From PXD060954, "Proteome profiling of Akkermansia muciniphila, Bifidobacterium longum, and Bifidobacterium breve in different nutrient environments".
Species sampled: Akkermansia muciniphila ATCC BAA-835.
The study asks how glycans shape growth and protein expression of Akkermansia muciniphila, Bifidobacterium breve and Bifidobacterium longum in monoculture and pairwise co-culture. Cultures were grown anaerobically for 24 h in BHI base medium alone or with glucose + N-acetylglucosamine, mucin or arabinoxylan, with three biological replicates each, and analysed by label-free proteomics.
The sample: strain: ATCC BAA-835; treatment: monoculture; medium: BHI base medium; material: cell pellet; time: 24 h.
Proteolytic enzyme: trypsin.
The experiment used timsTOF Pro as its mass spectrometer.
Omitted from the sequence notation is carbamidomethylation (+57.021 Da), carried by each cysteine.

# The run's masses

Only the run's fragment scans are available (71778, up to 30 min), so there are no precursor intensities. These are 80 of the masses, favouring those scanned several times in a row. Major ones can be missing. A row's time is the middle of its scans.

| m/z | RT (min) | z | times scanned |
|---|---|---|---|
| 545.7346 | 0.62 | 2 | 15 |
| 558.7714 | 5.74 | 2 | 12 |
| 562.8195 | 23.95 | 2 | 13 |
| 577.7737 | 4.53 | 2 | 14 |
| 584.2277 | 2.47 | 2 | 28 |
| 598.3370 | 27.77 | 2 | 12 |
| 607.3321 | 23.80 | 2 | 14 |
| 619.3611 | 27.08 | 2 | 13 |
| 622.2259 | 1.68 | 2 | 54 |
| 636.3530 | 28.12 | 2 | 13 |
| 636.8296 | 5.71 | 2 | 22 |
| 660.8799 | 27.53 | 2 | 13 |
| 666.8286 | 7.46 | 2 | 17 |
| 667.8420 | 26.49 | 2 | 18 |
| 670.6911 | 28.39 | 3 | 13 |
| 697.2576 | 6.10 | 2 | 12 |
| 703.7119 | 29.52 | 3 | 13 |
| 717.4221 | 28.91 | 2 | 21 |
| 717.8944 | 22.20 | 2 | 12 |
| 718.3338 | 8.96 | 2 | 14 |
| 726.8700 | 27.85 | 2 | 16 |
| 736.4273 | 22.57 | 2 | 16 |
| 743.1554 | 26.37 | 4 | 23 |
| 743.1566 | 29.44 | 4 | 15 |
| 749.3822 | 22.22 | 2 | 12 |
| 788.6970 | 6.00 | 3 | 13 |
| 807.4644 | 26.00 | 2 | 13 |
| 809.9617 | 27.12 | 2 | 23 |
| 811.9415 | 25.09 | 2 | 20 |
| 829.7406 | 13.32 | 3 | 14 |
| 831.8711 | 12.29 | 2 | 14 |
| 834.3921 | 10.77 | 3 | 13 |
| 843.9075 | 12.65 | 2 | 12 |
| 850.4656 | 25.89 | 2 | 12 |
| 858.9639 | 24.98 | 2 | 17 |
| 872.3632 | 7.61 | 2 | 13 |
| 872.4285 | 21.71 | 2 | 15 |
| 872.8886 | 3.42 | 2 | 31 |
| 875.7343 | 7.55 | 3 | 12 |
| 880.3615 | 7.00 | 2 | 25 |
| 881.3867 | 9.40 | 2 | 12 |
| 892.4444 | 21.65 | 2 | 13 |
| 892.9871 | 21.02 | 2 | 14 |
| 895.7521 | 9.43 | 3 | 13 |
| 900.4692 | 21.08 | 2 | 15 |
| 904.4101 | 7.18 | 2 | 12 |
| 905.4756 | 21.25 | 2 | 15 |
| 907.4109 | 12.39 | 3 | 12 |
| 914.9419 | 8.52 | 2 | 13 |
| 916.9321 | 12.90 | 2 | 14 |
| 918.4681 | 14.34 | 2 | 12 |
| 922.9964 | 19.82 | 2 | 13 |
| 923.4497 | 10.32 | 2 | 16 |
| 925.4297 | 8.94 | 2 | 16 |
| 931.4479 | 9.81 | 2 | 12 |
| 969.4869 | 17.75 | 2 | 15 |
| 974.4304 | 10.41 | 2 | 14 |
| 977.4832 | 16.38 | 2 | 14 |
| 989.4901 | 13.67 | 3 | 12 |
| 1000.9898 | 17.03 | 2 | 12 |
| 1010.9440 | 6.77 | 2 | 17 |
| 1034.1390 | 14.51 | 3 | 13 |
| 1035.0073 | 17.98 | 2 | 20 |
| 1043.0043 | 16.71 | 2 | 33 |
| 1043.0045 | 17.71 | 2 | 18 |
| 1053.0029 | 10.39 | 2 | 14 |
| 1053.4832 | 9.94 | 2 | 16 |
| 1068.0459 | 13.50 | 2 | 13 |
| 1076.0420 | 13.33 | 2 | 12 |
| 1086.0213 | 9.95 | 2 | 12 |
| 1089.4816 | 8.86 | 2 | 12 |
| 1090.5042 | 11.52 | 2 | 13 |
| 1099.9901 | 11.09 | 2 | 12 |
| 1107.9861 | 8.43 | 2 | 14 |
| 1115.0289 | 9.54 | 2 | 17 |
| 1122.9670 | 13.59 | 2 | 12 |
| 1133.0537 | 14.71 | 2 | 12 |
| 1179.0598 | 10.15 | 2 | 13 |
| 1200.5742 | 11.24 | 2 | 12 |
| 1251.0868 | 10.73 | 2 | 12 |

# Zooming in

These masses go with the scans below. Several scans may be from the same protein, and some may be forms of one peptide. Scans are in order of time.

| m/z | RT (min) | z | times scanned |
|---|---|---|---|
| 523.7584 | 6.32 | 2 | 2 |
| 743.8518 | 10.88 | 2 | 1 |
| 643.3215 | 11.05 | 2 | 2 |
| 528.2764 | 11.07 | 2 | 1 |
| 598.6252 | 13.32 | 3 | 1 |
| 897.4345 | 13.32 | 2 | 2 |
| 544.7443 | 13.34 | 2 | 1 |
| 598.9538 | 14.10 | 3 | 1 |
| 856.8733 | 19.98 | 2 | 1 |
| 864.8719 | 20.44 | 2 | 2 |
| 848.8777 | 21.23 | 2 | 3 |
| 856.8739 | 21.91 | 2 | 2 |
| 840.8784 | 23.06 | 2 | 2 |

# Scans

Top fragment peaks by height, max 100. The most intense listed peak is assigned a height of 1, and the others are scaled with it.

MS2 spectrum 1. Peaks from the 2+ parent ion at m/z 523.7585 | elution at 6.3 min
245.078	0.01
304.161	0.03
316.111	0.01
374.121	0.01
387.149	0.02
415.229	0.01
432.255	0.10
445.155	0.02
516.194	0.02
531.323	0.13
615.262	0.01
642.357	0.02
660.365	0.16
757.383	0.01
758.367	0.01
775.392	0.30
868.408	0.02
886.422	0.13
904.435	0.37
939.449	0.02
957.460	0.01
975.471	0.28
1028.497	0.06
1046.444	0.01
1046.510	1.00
Interpretation: AAEDEVKER
Confidence in the match: 99%
Protein: succinate dehydrogenase (Amuc_0985, B2UQS9)
Assigned peaks: y2 = 304.161, y3 = 432.255, y4 = 531.323, y5 = 660.365, y6 = 775.392, y7 = 904.435, y8 = 975.471, b4 = 387.149, b5 = 516.194, b6 = 615.262, y3-NH3 = 415.229, y5-H2O = 642.357, y6-H2O = 757.383, y6-NH3 = 758.367, y7-H2O = 886.422, y8-H2O = 957.460, prec = 1046.510, internal ED = 245.078, internal AED = 316.111, internal EDE = 374.121, internal AEDE = 445.155

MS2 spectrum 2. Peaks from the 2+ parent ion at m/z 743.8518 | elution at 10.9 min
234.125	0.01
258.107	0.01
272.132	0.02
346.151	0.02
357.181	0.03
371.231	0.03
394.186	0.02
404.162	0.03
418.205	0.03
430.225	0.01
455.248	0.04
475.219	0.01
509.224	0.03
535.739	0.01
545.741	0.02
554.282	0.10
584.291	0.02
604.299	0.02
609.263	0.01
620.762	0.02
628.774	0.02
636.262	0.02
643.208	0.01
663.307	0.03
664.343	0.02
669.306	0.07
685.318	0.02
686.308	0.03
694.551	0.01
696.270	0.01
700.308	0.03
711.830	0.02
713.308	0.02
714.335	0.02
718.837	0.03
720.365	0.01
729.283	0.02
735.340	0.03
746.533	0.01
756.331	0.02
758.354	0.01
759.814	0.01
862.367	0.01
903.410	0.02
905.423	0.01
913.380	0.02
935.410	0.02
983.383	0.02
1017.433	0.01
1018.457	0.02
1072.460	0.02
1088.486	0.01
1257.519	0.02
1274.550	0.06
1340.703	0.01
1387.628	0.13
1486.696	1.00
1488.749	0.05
Interpretation: VLGEANFSDHGANR
Confidence in the match: 99%
Protein: succinate dehydrogenase (Amuc_0985, B2UQS9)
Assigned peaks: y5 = 554.282, y6 = 669.306, y7 = 756.331, y8 = 903.410, y9 = 1017.433, y9++ = 509.224, y10 = 1088.486, y11++ = 609.263, y12 = 1274.550, y13 = 1387.628, b10++ = 535.739, y2-NH3 = 272.132, y12-NH3 = 1257.519, y12-H2O++ = 628.774, y13-H2O++ = 685.318, b7-NH3 = 714.335, prec-NH3++ = 735.340, prec = 1486.696, internal GEA = 258.107

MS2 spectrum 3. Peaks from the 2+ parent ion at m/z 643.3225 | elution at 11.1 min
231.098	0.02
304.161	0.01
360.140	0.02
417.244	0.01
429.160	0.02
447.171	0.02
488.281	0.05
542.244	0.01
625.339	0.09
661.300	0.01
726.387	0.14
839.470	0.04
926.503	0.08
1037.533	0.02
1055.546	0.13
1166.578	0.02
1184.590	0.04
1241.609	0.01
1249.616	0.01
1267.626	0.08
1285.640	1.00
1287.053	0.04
Interpretation: TEESLTHAIER
Confidence in the match: 99%
Protein: succinate dehydrogenase (Amuc_0985, B2UQS9)
Assigned peaks: y2 = 304.161, y3 = 417.244, y4 = 488.281, y5 = 625.339, y6 = 726.387, y7 = 839.470, y8 = 926.503, y9 = 1055.546, y10 = 1184.590, b2 = 231.098, b3 = 360.140, b4 = 447.171, b6 = 661.300, y9-H2O = 1037.533, y10-H2O = 1166.578, b4-H2O = 429.160, b5-H2O = 542.244, prec = 1285.640

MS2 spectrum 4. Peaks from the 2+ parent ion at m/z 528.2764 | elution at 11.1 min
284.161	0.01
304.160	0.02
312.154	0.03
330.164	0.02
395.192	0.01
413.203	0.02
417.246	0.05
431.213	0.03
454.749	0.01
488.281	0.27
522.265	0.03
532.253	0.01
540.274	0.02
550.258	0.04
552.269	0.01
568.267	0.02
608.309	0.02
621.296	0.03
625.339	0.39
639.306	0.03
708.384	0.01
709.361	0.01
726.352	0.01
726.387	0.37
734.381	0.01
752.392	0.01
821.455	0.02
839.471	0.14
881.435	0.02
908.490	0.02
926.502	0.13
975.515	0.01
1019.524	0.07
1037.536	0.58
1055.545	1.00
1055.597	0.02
Compared with scan 3, the neutral mass is about 230.09 Da lighter. The peaks in common include scan 3's y2, y3, y4, y5, y6, y7 and y8. Shifted by that mass: that scan's b6 to 431.213 (b4 here).
Interpretation: ESLTHAIER
Confidence in the match: 99%
Protein: succinate dehydrogenase (Amuc_0985, B2UQS9)
Assigned peaks: y2 = 304.160, y3 = 417.246, y4 = 488.281, y5 = 625.339, y6 = 726.387, y7 = 839.471, y8 = 926.502, b3 = 330.164, b4 = 431.213, b5 = 568.267, b6 = 639.306, b7 = 752.392, b8 = 881.435, y5-NH3 = 608.309, y6-NH3 = 709.361, y7-H2O = 821.455, y8-H2O = 908.490, y8-H2O++ = 454.749, b3-H2O = 312.154, b4-H2O = 413.203, b5-H2O = 550.258, b6-H2O = 621.296, b7-H2O = 734.381, a5 = 540.274, prec = 1055.545

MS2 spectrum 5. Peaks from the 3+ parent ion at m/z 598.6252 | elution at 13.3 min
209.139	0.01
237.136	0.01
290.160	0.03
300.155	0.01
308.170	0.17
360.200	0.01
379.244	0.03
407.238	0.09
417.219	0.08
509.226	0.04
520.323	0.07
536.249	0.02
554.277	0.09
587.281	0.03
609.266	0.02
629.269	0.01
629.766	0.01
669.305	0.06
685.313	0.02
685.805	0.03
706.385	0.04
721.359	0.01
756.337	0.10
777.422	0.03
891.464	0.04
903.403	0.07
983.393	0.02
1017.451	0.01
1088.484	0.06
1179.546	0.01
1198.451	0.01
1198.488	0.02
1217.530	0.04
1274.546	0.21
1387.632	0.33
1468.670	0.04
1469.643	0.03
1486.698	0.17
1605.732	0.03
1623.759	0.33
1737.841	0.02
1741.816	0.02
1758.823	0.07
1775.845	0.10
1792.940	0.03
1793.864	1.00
Against scan 2, this peptide measures about 307.16 Da heavier. Recurring here: scan 2's y7, y8, y9, y9++, y10, y11++, y12 and y13.
Interpretation: GLHVLGEANFSDHGANR
Confidence in the match: 99%
Protein: succinate dehydrogenase (Amuc_0985, B2UQS9)
Assigned peaks: y3 = 360.200, y4 = 417.219, y5 = 554.277, y6 = 669.305, y7 = 756.337, y8 = 903.403, y9 = 1017.451, y9++ = 509.226, y10 = 1088.484, y11 = 1217.530, y11++ = 609.266, y12 = 1274.546, y13 = 1387.632, y14 = 1486.698, y15 = 1623.759, b3 = 308.170, b4 = 407.238, b5 = 520.323, b7 = 706.385, b8 = 777.422, b9 = 891.464, y12-NH3++ = 629.269, y13-H2O++ = 685.313, y13-NH3++ = 685.805, y15-H2O = 1605.732, b3-H2O = 290.160, a4 = 379.244, prec = 1793.864, internal LGE = 300.155, y12-NH3++ isotope = 629.766

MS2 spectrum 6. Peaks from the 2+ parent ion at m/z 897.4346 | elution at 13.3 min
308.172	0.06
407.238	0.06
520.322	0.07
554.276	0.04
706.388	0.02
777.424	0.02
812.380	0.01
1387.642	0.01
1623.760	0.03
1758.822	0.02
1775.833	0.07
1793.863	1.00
Same neutral mass as scan 5, at another charge and at about the same time. The peaks in common include that scan's b3, b4, b5, b7, b8, y5, y13 and y15.
Interpretation: GLHVLGEANFSDHGANR
Confidence in the match: 90%
Protein: succinate dehydrogenase (Amuc_0985, B2UQS9)
Assigned peaks: y5 = 554.276, y13 = 1387.642, y15 = 1623.760, y15++ = 812.380, b3 = 308.172, b4 = 407.238, b5 = 520.322, b7 = 706.388, b8 = 777.424, prec = 1793.863

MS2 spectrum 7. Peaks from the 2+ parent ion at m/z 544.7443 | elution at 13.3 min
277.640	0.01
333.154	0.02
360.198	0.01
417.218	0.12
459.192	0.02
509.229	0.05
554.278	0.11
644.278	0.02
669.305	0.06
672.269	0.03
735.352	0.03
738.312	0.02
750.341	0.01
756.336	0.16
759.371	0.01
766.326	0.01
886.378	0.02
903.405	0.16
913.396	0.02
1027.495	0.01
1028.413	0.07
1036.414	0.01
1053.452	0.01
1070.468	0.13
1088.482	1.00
Against scan 2, this peptide measures about 398.22 Da lighter. Recurring here: scan 2's y5, y6, y7, y8 and y9++.
Interpretation: ANFSDHGANR
Confidence in the match: 99%
Protein: succinate dehydrogenase (Amuc_0985, B2UQS9)
Assigned peaks: y3 = 360.198, y4 = 417.218, y5 = 554.278, y5++ = 277.640, y6 = 669.305, y7 = 756.336, y8 = 903.405, y9++ = 509.229, b3 = 333.154, b6 = 672.269, y8-NH3 = 886.378, a6 = 644.278, prec = 1088.482

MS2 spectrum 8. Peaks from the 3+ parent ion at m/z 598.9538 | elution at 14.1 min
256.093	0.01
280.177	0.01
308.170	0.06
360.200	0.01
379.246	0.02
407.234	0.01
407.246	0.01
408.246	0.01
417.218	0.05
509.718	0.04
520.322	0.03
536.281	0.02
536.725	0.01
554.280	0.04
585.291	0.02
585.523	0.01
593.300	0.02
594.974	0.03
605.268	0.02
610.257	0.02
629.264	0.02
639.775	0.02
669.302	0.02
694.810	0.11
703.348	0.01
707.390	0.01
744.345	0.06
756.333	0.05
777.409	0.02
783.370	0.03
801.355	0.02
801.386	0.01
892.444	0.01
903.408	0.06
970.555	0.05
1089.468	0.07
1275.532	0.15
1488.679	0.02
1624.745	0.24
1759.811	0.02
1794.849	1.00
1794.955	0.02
Compared with scan 6, this peptide measures about 0.98 Da heavier. Shared peaks include that scan's b3, b5 and y5. Shifted by that mass: scan 6's y15 to 1624.745.
Interpretation: GLHVLGEAN[Deamidated]FSDHGANR
Confidence in the match: 99%
Protein: succinate dehydrogenase (Amuc_0985, B2UQS9)
Assigned peaks: y3 = 360.200, y4 = 417.218, y5 = 554.280, y6 = 669.302, y7 = 756.333, y8 = 903.408, y9++ = 509.718, y10 = 1089.468, y12 = 1275.532, y13++ = 694.810, y14++ = 744.345, y15 = 1624.745, b3 = 308.170, b5 = 520.322, b9 = 892.444, y10-NH3++ = 536.725, y12-H2O++ = 629.264, b15-H2O = 1488.679, a3 = 280.177, prec = 1794.849

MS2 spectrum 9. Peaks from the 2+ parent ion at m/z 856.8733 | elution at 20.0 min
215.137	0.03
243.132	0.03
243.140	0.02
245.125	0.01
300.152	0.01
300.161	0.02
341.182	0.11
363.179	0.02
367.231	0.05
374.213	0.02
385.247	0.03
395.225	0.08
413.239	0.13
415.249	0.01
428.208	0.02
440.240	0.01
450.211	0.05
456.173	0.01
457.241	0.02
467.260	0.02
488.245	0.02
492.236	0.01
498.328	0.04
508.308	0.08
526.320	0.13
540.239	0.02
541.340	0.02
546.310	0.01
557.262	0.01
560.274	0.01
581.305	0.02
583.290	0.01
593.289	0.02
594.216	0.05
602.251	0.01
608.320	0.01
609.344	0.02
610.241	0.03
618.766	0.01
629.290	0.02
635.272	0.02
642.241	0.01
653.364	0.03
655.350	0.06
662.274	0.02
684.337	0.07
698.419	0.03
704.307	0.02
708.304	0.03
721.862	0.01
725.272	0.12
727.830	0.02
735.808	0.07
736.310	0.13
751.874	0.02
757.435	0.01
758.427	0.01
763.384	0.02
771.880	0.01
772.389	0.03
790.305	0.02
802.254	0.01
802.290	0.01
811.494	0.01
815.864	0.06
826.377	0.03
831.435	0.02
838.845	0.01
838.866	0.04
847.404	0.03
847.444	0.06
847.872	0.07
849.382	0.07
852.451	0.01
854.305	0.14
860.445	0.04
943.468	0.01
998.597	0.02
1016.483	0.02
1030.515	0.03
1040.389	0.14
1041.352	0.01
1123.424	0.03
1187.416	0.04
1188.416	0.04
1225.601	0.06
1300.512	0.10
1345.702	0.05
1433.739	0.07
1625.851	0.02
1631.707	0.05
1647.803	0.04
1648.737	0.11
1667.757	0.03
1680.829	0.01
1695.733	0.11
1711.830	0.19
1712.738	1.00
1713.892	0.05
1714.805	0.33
Interpretation: ELGLIM[Oxidation]WEDCGM[Oxidation]AR
Confidence in the match: 99%
Protein: succinate dehydrogenase (Amuc_0985, B2UQS9)
Assigned peaks: y4 = 450.211, y5 = 610.241, y6 = 725.272, y7 = 854.305, y8 = 1040.389, y9 = 1187.416, y9++ = 594.216, y10 = 1300.512, y12++ = 735.808, b2 = 243.132, b3 = 300.152, b4 = 413.239, b5 = 526.320, y9-CH4SO = 1123.424, y10-NH3++ = 642.241, b4-H2O = 395.225, b5-H2O = 508.308, b6-H2O = 655.350, a2 = 215.137, a5 = 498.328, prec-H2O++ = 847.872, prec = 1712.738, y9 isotope = 1188.416

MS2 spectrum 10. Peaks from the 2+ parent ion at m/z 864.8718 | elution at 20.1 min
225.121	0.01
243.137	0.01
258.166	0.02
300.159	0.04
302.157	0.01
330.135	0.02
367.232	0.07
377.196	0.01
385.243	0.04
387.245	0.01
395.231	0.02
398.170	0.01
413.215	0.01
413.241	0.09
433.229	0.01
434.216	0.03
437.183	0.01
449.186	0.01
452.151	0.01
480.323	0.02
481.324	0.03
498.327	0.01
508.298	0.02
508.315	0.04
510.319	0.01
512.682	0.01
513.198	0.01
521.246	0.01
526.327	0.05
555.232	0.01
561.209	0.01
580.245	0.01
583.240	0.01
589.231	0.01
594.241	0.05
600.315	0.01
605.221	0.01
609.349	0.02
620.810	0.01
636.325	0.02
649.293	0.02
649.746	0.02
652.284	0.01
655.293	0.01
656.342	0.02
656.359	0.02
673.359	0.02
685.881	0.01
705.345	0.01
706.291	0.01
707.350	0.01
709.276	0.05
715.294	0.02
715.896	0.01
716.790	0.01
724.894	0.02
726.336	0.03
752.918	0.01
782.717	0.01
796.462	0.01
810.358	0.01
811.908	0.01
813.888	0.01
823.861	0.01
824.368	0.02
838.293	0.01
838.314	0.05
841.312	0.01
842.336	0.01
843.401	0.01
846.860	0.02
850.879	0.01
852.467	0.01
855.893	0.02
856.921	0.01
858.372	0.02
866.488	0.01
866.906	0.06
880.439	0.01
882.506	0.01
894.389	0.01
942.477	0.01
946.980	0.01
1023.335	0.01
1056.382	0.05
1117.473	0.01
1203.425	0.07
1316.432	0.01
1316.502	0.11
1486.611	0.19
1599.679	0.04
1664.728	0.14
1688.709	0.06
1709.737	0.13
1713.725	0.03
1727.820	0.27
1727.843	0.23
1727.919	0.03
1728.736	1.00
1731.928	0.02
Relative to scan 9, the neutral mass is about 16.00 Da heavier. Shared peaks include scan 9's b2, b3, b4 and b5. Moved by the same mass: that scan's y8 to 1056.382, y9 to 1203.425, y10 to 1316.502.
Interpretation: ELGLIM[Oxidation]W[Dioxidation]EDCGMAR
Confidence in the match: 90%
Protein: succinate dehydrogenase (Amuc_0985, B2UQS9)
Assigned peaks: y3 = 377.196, y4 = 434.216, y5 = 594.241, y6 = 709.276, y7 = 838.314, y8 = 1056.382, y9 = 1203.425, y10 = 1316.502, y11++ = 715.294, y12 = 1486.611, y13 = 1599.679, b2 = 243.137, b3 = 300.159, b4 = 413.241, b5 = 526.327, b6 = 673.359, y10-H2O++ = 649.746, y11-H2O++ = 706.291, b2-H2O = 225.121, b4-H2O = 395.231, b5-H2O = 508.315, b9-H2O = 1117.473, a4 = 385.243, a5 = 498.327, prec = 1728.736

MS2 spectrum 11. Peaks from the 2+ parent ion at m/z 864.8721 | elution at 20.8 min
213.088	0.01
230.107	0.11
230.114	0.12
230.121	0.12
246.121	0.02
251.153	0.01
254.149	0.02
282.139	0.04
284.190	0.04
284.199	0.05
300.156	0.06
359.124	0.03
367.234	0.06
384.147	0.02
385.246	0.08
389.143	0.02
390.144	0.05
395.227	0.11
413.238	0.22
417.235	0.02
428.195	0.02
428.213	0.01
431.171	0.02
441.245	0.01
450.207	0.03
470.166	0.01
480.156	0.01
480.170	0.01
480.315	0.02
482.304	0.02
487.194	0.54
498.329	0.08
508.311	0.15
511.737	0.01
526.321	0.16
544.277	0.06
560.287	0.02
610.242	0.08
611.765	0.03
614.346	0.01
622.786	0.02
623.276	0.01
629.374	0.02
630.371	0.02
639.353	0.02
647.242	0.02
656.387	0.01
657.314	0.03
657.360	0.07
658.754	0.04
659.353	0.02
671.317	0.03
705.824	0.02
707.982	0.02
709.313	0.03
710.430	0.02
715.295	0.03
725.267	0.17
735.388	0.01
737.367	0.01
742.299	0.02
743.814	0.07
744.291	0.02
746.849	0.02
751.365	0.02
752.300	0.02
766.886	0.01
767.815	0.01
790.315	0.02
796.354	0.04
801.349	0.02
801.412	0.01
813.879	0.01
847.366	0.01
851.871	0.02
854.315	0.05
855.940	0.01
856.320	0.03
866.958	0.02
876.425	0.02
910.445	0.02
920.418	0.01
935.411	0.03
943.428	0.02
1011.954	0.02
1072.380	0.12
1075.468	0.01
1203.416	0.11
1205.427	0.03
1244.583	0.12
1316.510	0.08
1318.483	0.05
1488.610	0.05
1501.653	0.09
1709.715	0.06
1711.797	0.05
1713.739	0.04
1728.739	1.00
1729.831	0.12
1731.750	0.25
The same precursor as scan 10. A modification may sit on another residue here, which would move the fragments between the two sites. Recurring here: that scan's b3, b4, b5, y9, y10 and y11++.
Interpretation: ELGLIMW[Dioxidation]EDCGM[Oxidation]AR
Confidence in the match: 90%
Protein: succinate dehydrogenase (Amuc_0985, B2UQS9)
Assigned peaks: y4 = 450.207, y5 = 610.242, y6 = 725.267, y7 = 854.315, y8 = 1072.380, y9 = 1203.416, y10 = 1316.510, y10++ = 658.754, y11++ = 715.295, y12++ = 743.814, b3 = 300.156, b4 = 413.238, b5 = 526.321, b6 = 657.360, y7-CH4SO = 790.315, b4-H2O = 395.227, b5-H2O = 508.311, b6-H2O = 639.353, a4 = 385.246, a5 = 498.329, prec = 1728.739

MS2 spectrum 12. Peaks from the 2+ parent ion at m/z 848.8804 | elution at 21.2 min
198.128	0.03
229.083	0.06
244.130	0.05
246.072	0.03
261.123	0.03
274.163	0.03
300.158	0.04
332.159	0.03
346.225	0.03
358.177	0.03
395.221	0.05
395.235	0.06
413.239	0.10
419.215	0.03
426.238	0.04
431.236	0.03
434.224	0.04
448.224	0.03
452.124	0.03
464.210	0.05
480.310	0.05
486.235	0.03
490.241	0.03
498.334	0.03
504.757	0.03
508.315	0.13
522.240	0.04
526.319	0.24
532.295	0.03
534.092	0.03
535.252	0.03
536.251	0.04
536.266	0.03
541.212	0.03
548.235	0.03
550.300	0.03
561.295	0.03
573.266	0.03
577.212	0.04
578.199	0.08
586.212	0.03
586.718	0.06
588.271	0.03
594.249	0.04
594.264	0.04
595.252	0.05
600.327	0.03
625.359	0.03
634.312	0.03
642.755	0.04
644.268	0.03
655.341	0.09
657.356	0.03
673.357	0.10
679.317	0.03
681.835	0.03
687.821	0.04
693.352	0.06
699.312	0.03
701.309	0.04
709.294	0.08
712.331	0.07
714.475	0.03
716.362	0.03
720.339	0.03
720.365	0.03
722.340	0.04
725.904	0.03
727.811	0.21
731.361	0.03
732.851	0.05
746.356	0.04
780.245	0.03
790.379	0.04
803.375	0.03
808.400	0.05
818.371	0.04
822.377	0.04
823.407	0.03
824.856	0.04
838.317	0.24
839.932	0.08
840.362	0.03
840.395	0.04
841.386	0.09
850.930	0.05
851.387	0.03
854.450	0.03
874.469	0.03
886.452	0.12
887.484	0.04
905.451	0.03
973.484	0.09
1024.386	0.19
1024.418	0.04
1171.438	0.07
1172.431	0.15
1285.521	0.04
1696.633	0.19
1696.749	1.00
Against scan 9, this peptide measures about 15.99 Da lighter. Shared peaks include scan 9's b3, b4 and b5. Shifted by that mass: that scan's y4 to 434.224, y5 to 594.249, y7 to 838.317, y8 to 1024.386, y9 to 1171.438.
Interpretation: ELGLIM[Oxidation]WEDCGMAR
Confidence in the match: 99%
Protein: succinate dehydrogenase (Amuc_0985, B2UQS9)
Assigned peaks: y4 = 434.224, y5 = 594.249, y7 = 838.317, y8 = 1024.386, y9 = 1171.438, y9++ = 586.212, y10++ = 642.755, y11++ = 699.312, y12++ = 727.811, b3 = 300.158, b4 = 413.239, b5 = 526.319, b6 = 673.357, y5-NH3 = 577.212, b4-H2O = 395.235, b5-H2O = 508.315, b6-H2O = 655.341, prec-NH3++ = 840.362, prec = 1696.749

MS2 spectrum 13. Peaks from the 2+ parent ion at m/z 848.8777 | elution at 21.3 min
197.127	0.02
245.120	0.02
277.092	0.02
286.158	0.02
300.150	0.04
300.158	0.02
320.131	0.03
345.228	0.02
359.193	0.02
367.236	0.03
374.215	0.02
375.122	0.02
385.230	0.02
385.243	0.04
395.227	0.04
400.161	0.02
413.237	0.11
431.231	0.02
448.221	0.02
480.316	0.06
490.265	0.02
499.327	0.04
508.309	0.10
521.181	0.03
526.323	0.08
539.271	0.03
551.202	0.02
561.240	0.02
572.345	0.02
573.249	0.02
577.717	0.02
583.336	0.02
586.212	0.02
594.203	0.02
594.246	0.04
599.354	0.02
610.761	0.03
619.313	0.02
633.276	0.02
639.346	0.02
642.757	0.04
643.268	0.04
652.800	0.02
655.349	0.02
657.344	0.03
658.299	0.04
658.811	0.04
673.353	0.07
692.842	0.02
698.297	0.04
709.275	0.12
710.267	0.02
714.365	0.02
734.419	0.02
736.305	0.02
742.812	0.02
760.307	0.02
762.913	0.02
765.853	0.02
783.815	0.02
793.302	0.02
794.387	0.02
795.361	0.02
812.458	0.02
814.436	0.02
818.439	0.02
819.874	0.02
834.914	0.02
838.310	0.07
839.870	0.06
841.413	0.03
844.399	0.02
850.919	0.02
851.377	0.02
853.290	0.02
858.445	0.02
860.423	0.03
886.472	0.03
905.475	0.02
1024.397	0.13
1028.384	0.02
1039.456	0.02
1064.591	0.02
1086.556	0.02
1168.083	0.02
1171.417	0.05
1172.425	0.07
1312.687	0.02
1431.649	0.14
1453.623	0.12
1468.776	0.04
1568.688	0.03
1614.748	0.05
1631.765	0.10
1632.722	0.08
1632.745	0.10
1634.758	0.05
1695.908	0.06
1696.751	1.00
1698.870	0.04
The same precursor as scan 12 and at about the same time. The peaks in common include scan 12's b5, b6, y5, y7, y8, y9, y9++ and y10++.
Interpretation: ELGLIM[Oxidation]WEDCGMAR
Confidence in the match: 99%
Protein: succinate dehydrogenase (Amuc_0985, B2UQS9)
Assigned peaks: y5 = 594.246, y6 = 709.275, y7 = 838.310, y8 = 1024.397, y9 = 1171.417, y9++ = 586.212, y10++ = 642.757, b3 = 300.158, b4 = 413.237, b5 = 526.323, b6 = 673.353, y9-NH3++ = 577.717, y10-CH4SO++ = 610.761, b4-H2O = 395.227, b5-H2O = 508.309, b6-H2O = 655.349, b7-H2O = 841.413, a4 = 385.243, prec-H2O++ = 839.870, internal GLIM[Oxidation] = 431.231, y9 isotope = 1172.425

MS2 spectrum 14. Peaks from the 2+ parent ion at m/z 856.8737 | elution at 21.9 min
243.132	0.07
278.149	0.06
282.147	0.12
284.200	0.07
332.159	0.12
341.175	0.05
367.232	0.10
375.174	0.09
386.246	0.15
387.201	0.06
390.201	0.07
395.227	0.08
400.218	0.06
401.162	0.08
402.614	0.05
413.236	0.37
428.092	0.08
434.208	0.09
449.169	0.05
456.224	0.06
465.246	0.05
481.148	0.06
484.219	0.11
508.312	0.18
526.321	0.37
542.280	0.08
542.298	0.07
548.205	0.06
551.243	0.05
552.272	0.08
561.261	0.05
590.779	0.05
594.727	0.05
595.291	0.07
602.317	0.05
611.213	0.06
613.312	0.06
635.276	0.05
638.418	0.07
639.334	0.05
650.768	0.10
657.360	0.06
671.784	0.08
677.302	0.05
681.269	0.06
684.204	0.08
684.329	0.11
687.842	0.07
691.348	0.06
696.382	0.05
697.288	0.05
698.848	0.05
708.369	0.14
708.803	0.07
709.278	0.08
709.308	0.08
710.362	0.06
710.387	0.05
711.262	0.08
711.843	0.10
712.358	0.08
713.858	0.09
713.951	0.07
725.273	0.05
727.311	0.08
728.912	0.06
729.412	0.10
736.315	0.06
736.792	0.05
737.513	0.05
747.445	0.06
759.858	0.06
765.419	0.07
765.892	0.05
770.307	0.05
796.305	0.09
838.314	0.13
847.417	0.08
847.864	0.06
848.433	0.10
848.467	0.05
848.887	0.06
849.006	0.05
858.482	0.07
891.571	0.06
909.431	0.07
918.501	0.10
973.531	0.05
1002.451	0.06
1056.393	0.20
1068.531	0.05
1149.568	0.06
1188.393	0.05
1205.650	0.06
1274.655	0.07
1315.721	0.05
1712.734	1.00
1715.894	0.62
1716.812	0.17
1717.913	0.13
Interpretation: ELGLIM[Oxidation]W[Oxidation]EDCGMAR
Confidence in the match: 35%
Next best: ELGLIM[Oxidation]WEDCGM[Oxidation]AR (35%); ELGLIMW[Oxidation]EDCGM[Oxidation]AR (20%)
Protein: succinate dehydrogenase (Amuc_0985, B2UQS9)
Assigned peaks (best match): y6 = 709.278, y7 = 838.314, b2 = 243.132, b4 = 413.236, b5 = 526.321, b3-H2O = 282.147, b4-H2O = 395.227, b5-H2O = 508.312, prec-H2O++ = 847.864, prec = 1712.734
Probable co-eluting peptide: GSFCICAPLYQELR [z=2] - y5 = 708.369, b6 = 725.273, b7 = 796.305, y7 = 918.501, y9 = 1149.568

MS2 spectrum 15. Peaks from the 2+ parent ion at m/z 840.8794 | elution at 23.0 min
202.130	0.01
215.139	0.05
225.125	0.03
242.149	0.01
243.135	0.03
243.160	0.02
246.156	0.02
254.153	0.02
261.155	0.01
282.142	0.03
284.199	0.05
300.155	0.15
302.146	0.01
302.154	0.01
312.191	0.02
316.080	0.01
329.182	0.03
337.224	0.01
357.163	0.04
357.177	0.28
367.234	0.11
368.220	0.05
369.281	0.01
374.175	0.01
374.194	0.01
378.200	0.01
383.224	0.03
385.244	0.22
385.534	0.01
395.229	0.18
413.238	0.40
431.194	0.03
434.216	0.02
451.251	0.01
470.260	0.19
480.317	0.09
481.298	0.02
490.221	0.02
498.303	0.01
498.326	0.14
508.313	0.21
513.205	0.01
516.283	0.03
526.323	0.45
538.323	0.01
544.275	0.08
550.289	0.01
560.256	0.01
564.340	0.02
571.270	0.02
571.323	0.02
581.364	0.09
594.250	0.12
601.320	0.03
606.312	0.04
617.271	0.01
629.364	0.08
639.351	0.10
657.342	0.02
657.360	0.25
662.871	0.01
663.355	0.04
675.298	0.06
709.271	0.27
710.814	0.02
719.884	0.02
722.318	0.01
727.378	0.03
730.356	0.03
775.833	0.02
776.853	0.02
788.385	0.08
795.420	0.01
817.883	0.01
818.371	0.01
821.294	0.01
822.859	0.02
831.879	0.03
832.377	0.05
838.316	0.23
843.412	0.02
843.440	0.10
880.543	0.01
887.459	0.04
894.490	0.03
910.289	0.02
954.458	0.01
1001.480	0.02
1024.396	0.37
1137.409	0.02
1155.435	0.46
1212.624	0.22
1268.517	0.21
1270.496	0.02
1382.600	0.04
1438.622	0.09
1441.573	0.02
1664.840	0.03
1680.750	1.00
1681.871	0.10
Against scan 13, the neutral mass is about 16.00 Da lighter. Shared peaks include that scan's b3, b4, b5, y5, y6, y7 and y8. Moved by the same mass: scan 13's b6 to 657.360, y9 to 1155.435.
Interpretation: ELGLIMWEDCGMAR
Confidence in the match: 99%
Protein: succinate dehydrogenase (Amuc_0985, B2UQS9)
Assigned peaks: y2 = 246.156, y4 = 434.216, y5 = 594.250, y6 = 709.271, y7 = 838.316, y8 = 1024.396, y9 = 1155.435, y10 = 1268.517, y12 = 1438.622, b2 = 243.135, b3 = 300.155, b4 = 413.238, b5 = 526.323, b6 = 657.360, b7 = 843.440, y7-NH3 = 821.294, y12-H2O++ = 710.814, b2-H2O = 225.125, b3-H2O = 282.142, b4-H2O = 395.229, b5-H2O = 508.313, b6-H2O = 639.351, a2 = 215.139, a4 = 385.244, a5 = 498.326, a6 = 629.364, prec-H2O++ = 831.879, prec = 1680.750, internal IMWE = 560.256, prec-H2O++ isotope = 832.377

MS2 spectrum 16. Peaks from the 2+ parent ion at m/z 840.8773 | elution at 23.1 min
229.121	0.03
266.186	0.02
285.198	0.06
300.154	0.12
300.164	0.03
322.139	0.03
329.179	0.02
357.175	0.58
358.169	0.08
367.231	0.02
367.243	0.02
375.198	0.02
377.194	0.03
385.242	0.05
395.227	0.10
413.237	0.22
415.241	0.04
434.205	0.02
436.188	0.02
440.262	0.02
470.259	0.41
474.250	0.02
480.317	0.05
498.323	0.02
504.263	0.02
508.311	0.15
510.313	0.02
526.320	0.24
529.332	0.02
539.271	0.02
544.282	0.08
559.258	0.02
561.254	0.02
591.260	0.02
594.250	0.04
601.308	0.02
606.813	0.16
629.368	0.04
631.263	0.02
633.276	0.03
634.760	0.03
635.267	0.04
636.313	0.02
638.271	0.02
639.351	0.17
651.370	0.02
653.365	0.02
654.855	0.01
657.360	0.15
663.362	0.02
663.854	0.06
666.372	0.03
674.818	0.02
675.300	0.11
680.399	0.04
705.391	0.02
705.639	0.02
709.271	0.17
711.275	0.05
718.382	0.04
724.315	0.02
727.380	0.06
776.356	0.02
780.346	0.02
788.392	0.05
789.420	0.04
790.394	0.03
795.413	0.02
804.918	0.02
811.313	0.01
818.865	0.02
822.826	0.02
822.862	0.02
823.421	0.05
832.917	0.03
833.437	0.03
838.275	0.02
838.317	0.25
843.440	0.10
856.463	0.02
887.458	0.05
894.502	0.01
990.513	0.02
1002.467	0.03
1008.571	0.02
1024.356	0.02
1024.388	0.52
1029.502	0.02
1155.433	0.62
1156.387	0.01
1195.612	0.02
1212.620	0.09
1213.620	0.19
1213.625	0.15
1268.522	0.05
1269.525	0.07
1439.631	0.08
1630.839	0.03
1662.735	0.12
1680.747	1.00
Same precursor as scan 15 and at about the same time. The peaks in common include that scan's b6, b7, y5, y6, y7, y8, y9 and y10.
Interpretation: ELGLIMWEDCGMAR
Confidence in the match: 99%
Protein: succinate dehydrogenase (Amuc_0985, B2UQS9)
Assigned peaks: y3 = 377.194, y5 = 594.250, y6 = 709.271, y7 = 838.317, y8 = 1024.388, y9 = 1155.433, y10 = 1268.522, y10++ = 634.760, y13++ = 776.356, b3 = 300.154, b4 = 413.237, b5 = 526.320, b6 = 657.360, b7 = 843.440, b4-H2O = 395.227, b5-H2O = 508.311, b6-H2O = 639.351, a4 = 385.242, a5 = 498.323, a6 = 629.368, prec = 1680.747, y10++ isotope = 635.267, y10 isotope = 1269.525

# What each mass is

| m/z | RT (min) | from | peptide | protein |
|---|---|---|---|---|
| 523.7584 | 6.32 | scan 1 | AAEDEVKER | succinate dehydrogenase (B2UQS9) |
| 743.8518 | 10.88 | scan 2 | VLGEANFSDHGANR | succinate dehydrogenase (B2UQS9) |
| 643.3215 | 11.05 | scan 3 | TEESLTHAIER | succinate dehydrogenase (B2UQS9) |
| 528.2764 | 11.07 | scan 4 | ESLTHAIER | succinate dehydrogenase (B2UQS9) |
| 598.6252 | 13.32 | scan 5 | GLHVLGEANFSDHGANR | succinate dehydrogenase (B2UQS9) |
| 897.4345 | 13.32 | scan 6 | GLHVLGEANFSDHGANR | succinate dehydrogenase (B2UQS9) |
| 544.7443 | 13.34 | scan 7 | ANFSDHGANR | succinate dehydrogenase (B2UQS9) |
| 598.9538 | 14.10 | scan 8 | GLHVLGEAN[Deamidated]FSDHGANR | succinate dehydrogenase (B2UQS9) |
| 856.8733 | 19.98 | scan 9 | ELGLIM[Oxidation]WEDCGM[Oxidation]AR | succinate dehydrogenase (B2UQS9) |
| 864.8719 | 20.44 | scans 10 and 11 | ELGLIM[Oxidation]W[Dioxidation]EDCGMAR | succinate dehydrogenase (B2UQS9) |
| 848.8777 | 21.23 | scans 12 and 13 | ELGLIM[Oxidation]WEDCGMAR | succinate dehydrogenase (B2UQS9) |
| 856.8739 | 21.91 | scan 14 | ELGLIM[Oxidation]W[Oxidation]EDCGMAR (site uncertain) | succinate dehydrogenase (B2UQS9) |
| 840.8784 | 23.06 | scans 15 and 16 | ELGLIMWEDCGMAR | succinate dehydrogenase (B2UQS9) |

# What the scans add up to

- Scans 1, 2, 3, 4, 5, 6, 7, 8, 9, 10, 11, 12, 13, 14, 15 and 16: 7 peptides of succinate dehydrogenase (Amuc_0985, B2UQS9). These scans cover residues 434-450, 492-500 and 519-543 of its 652 residues.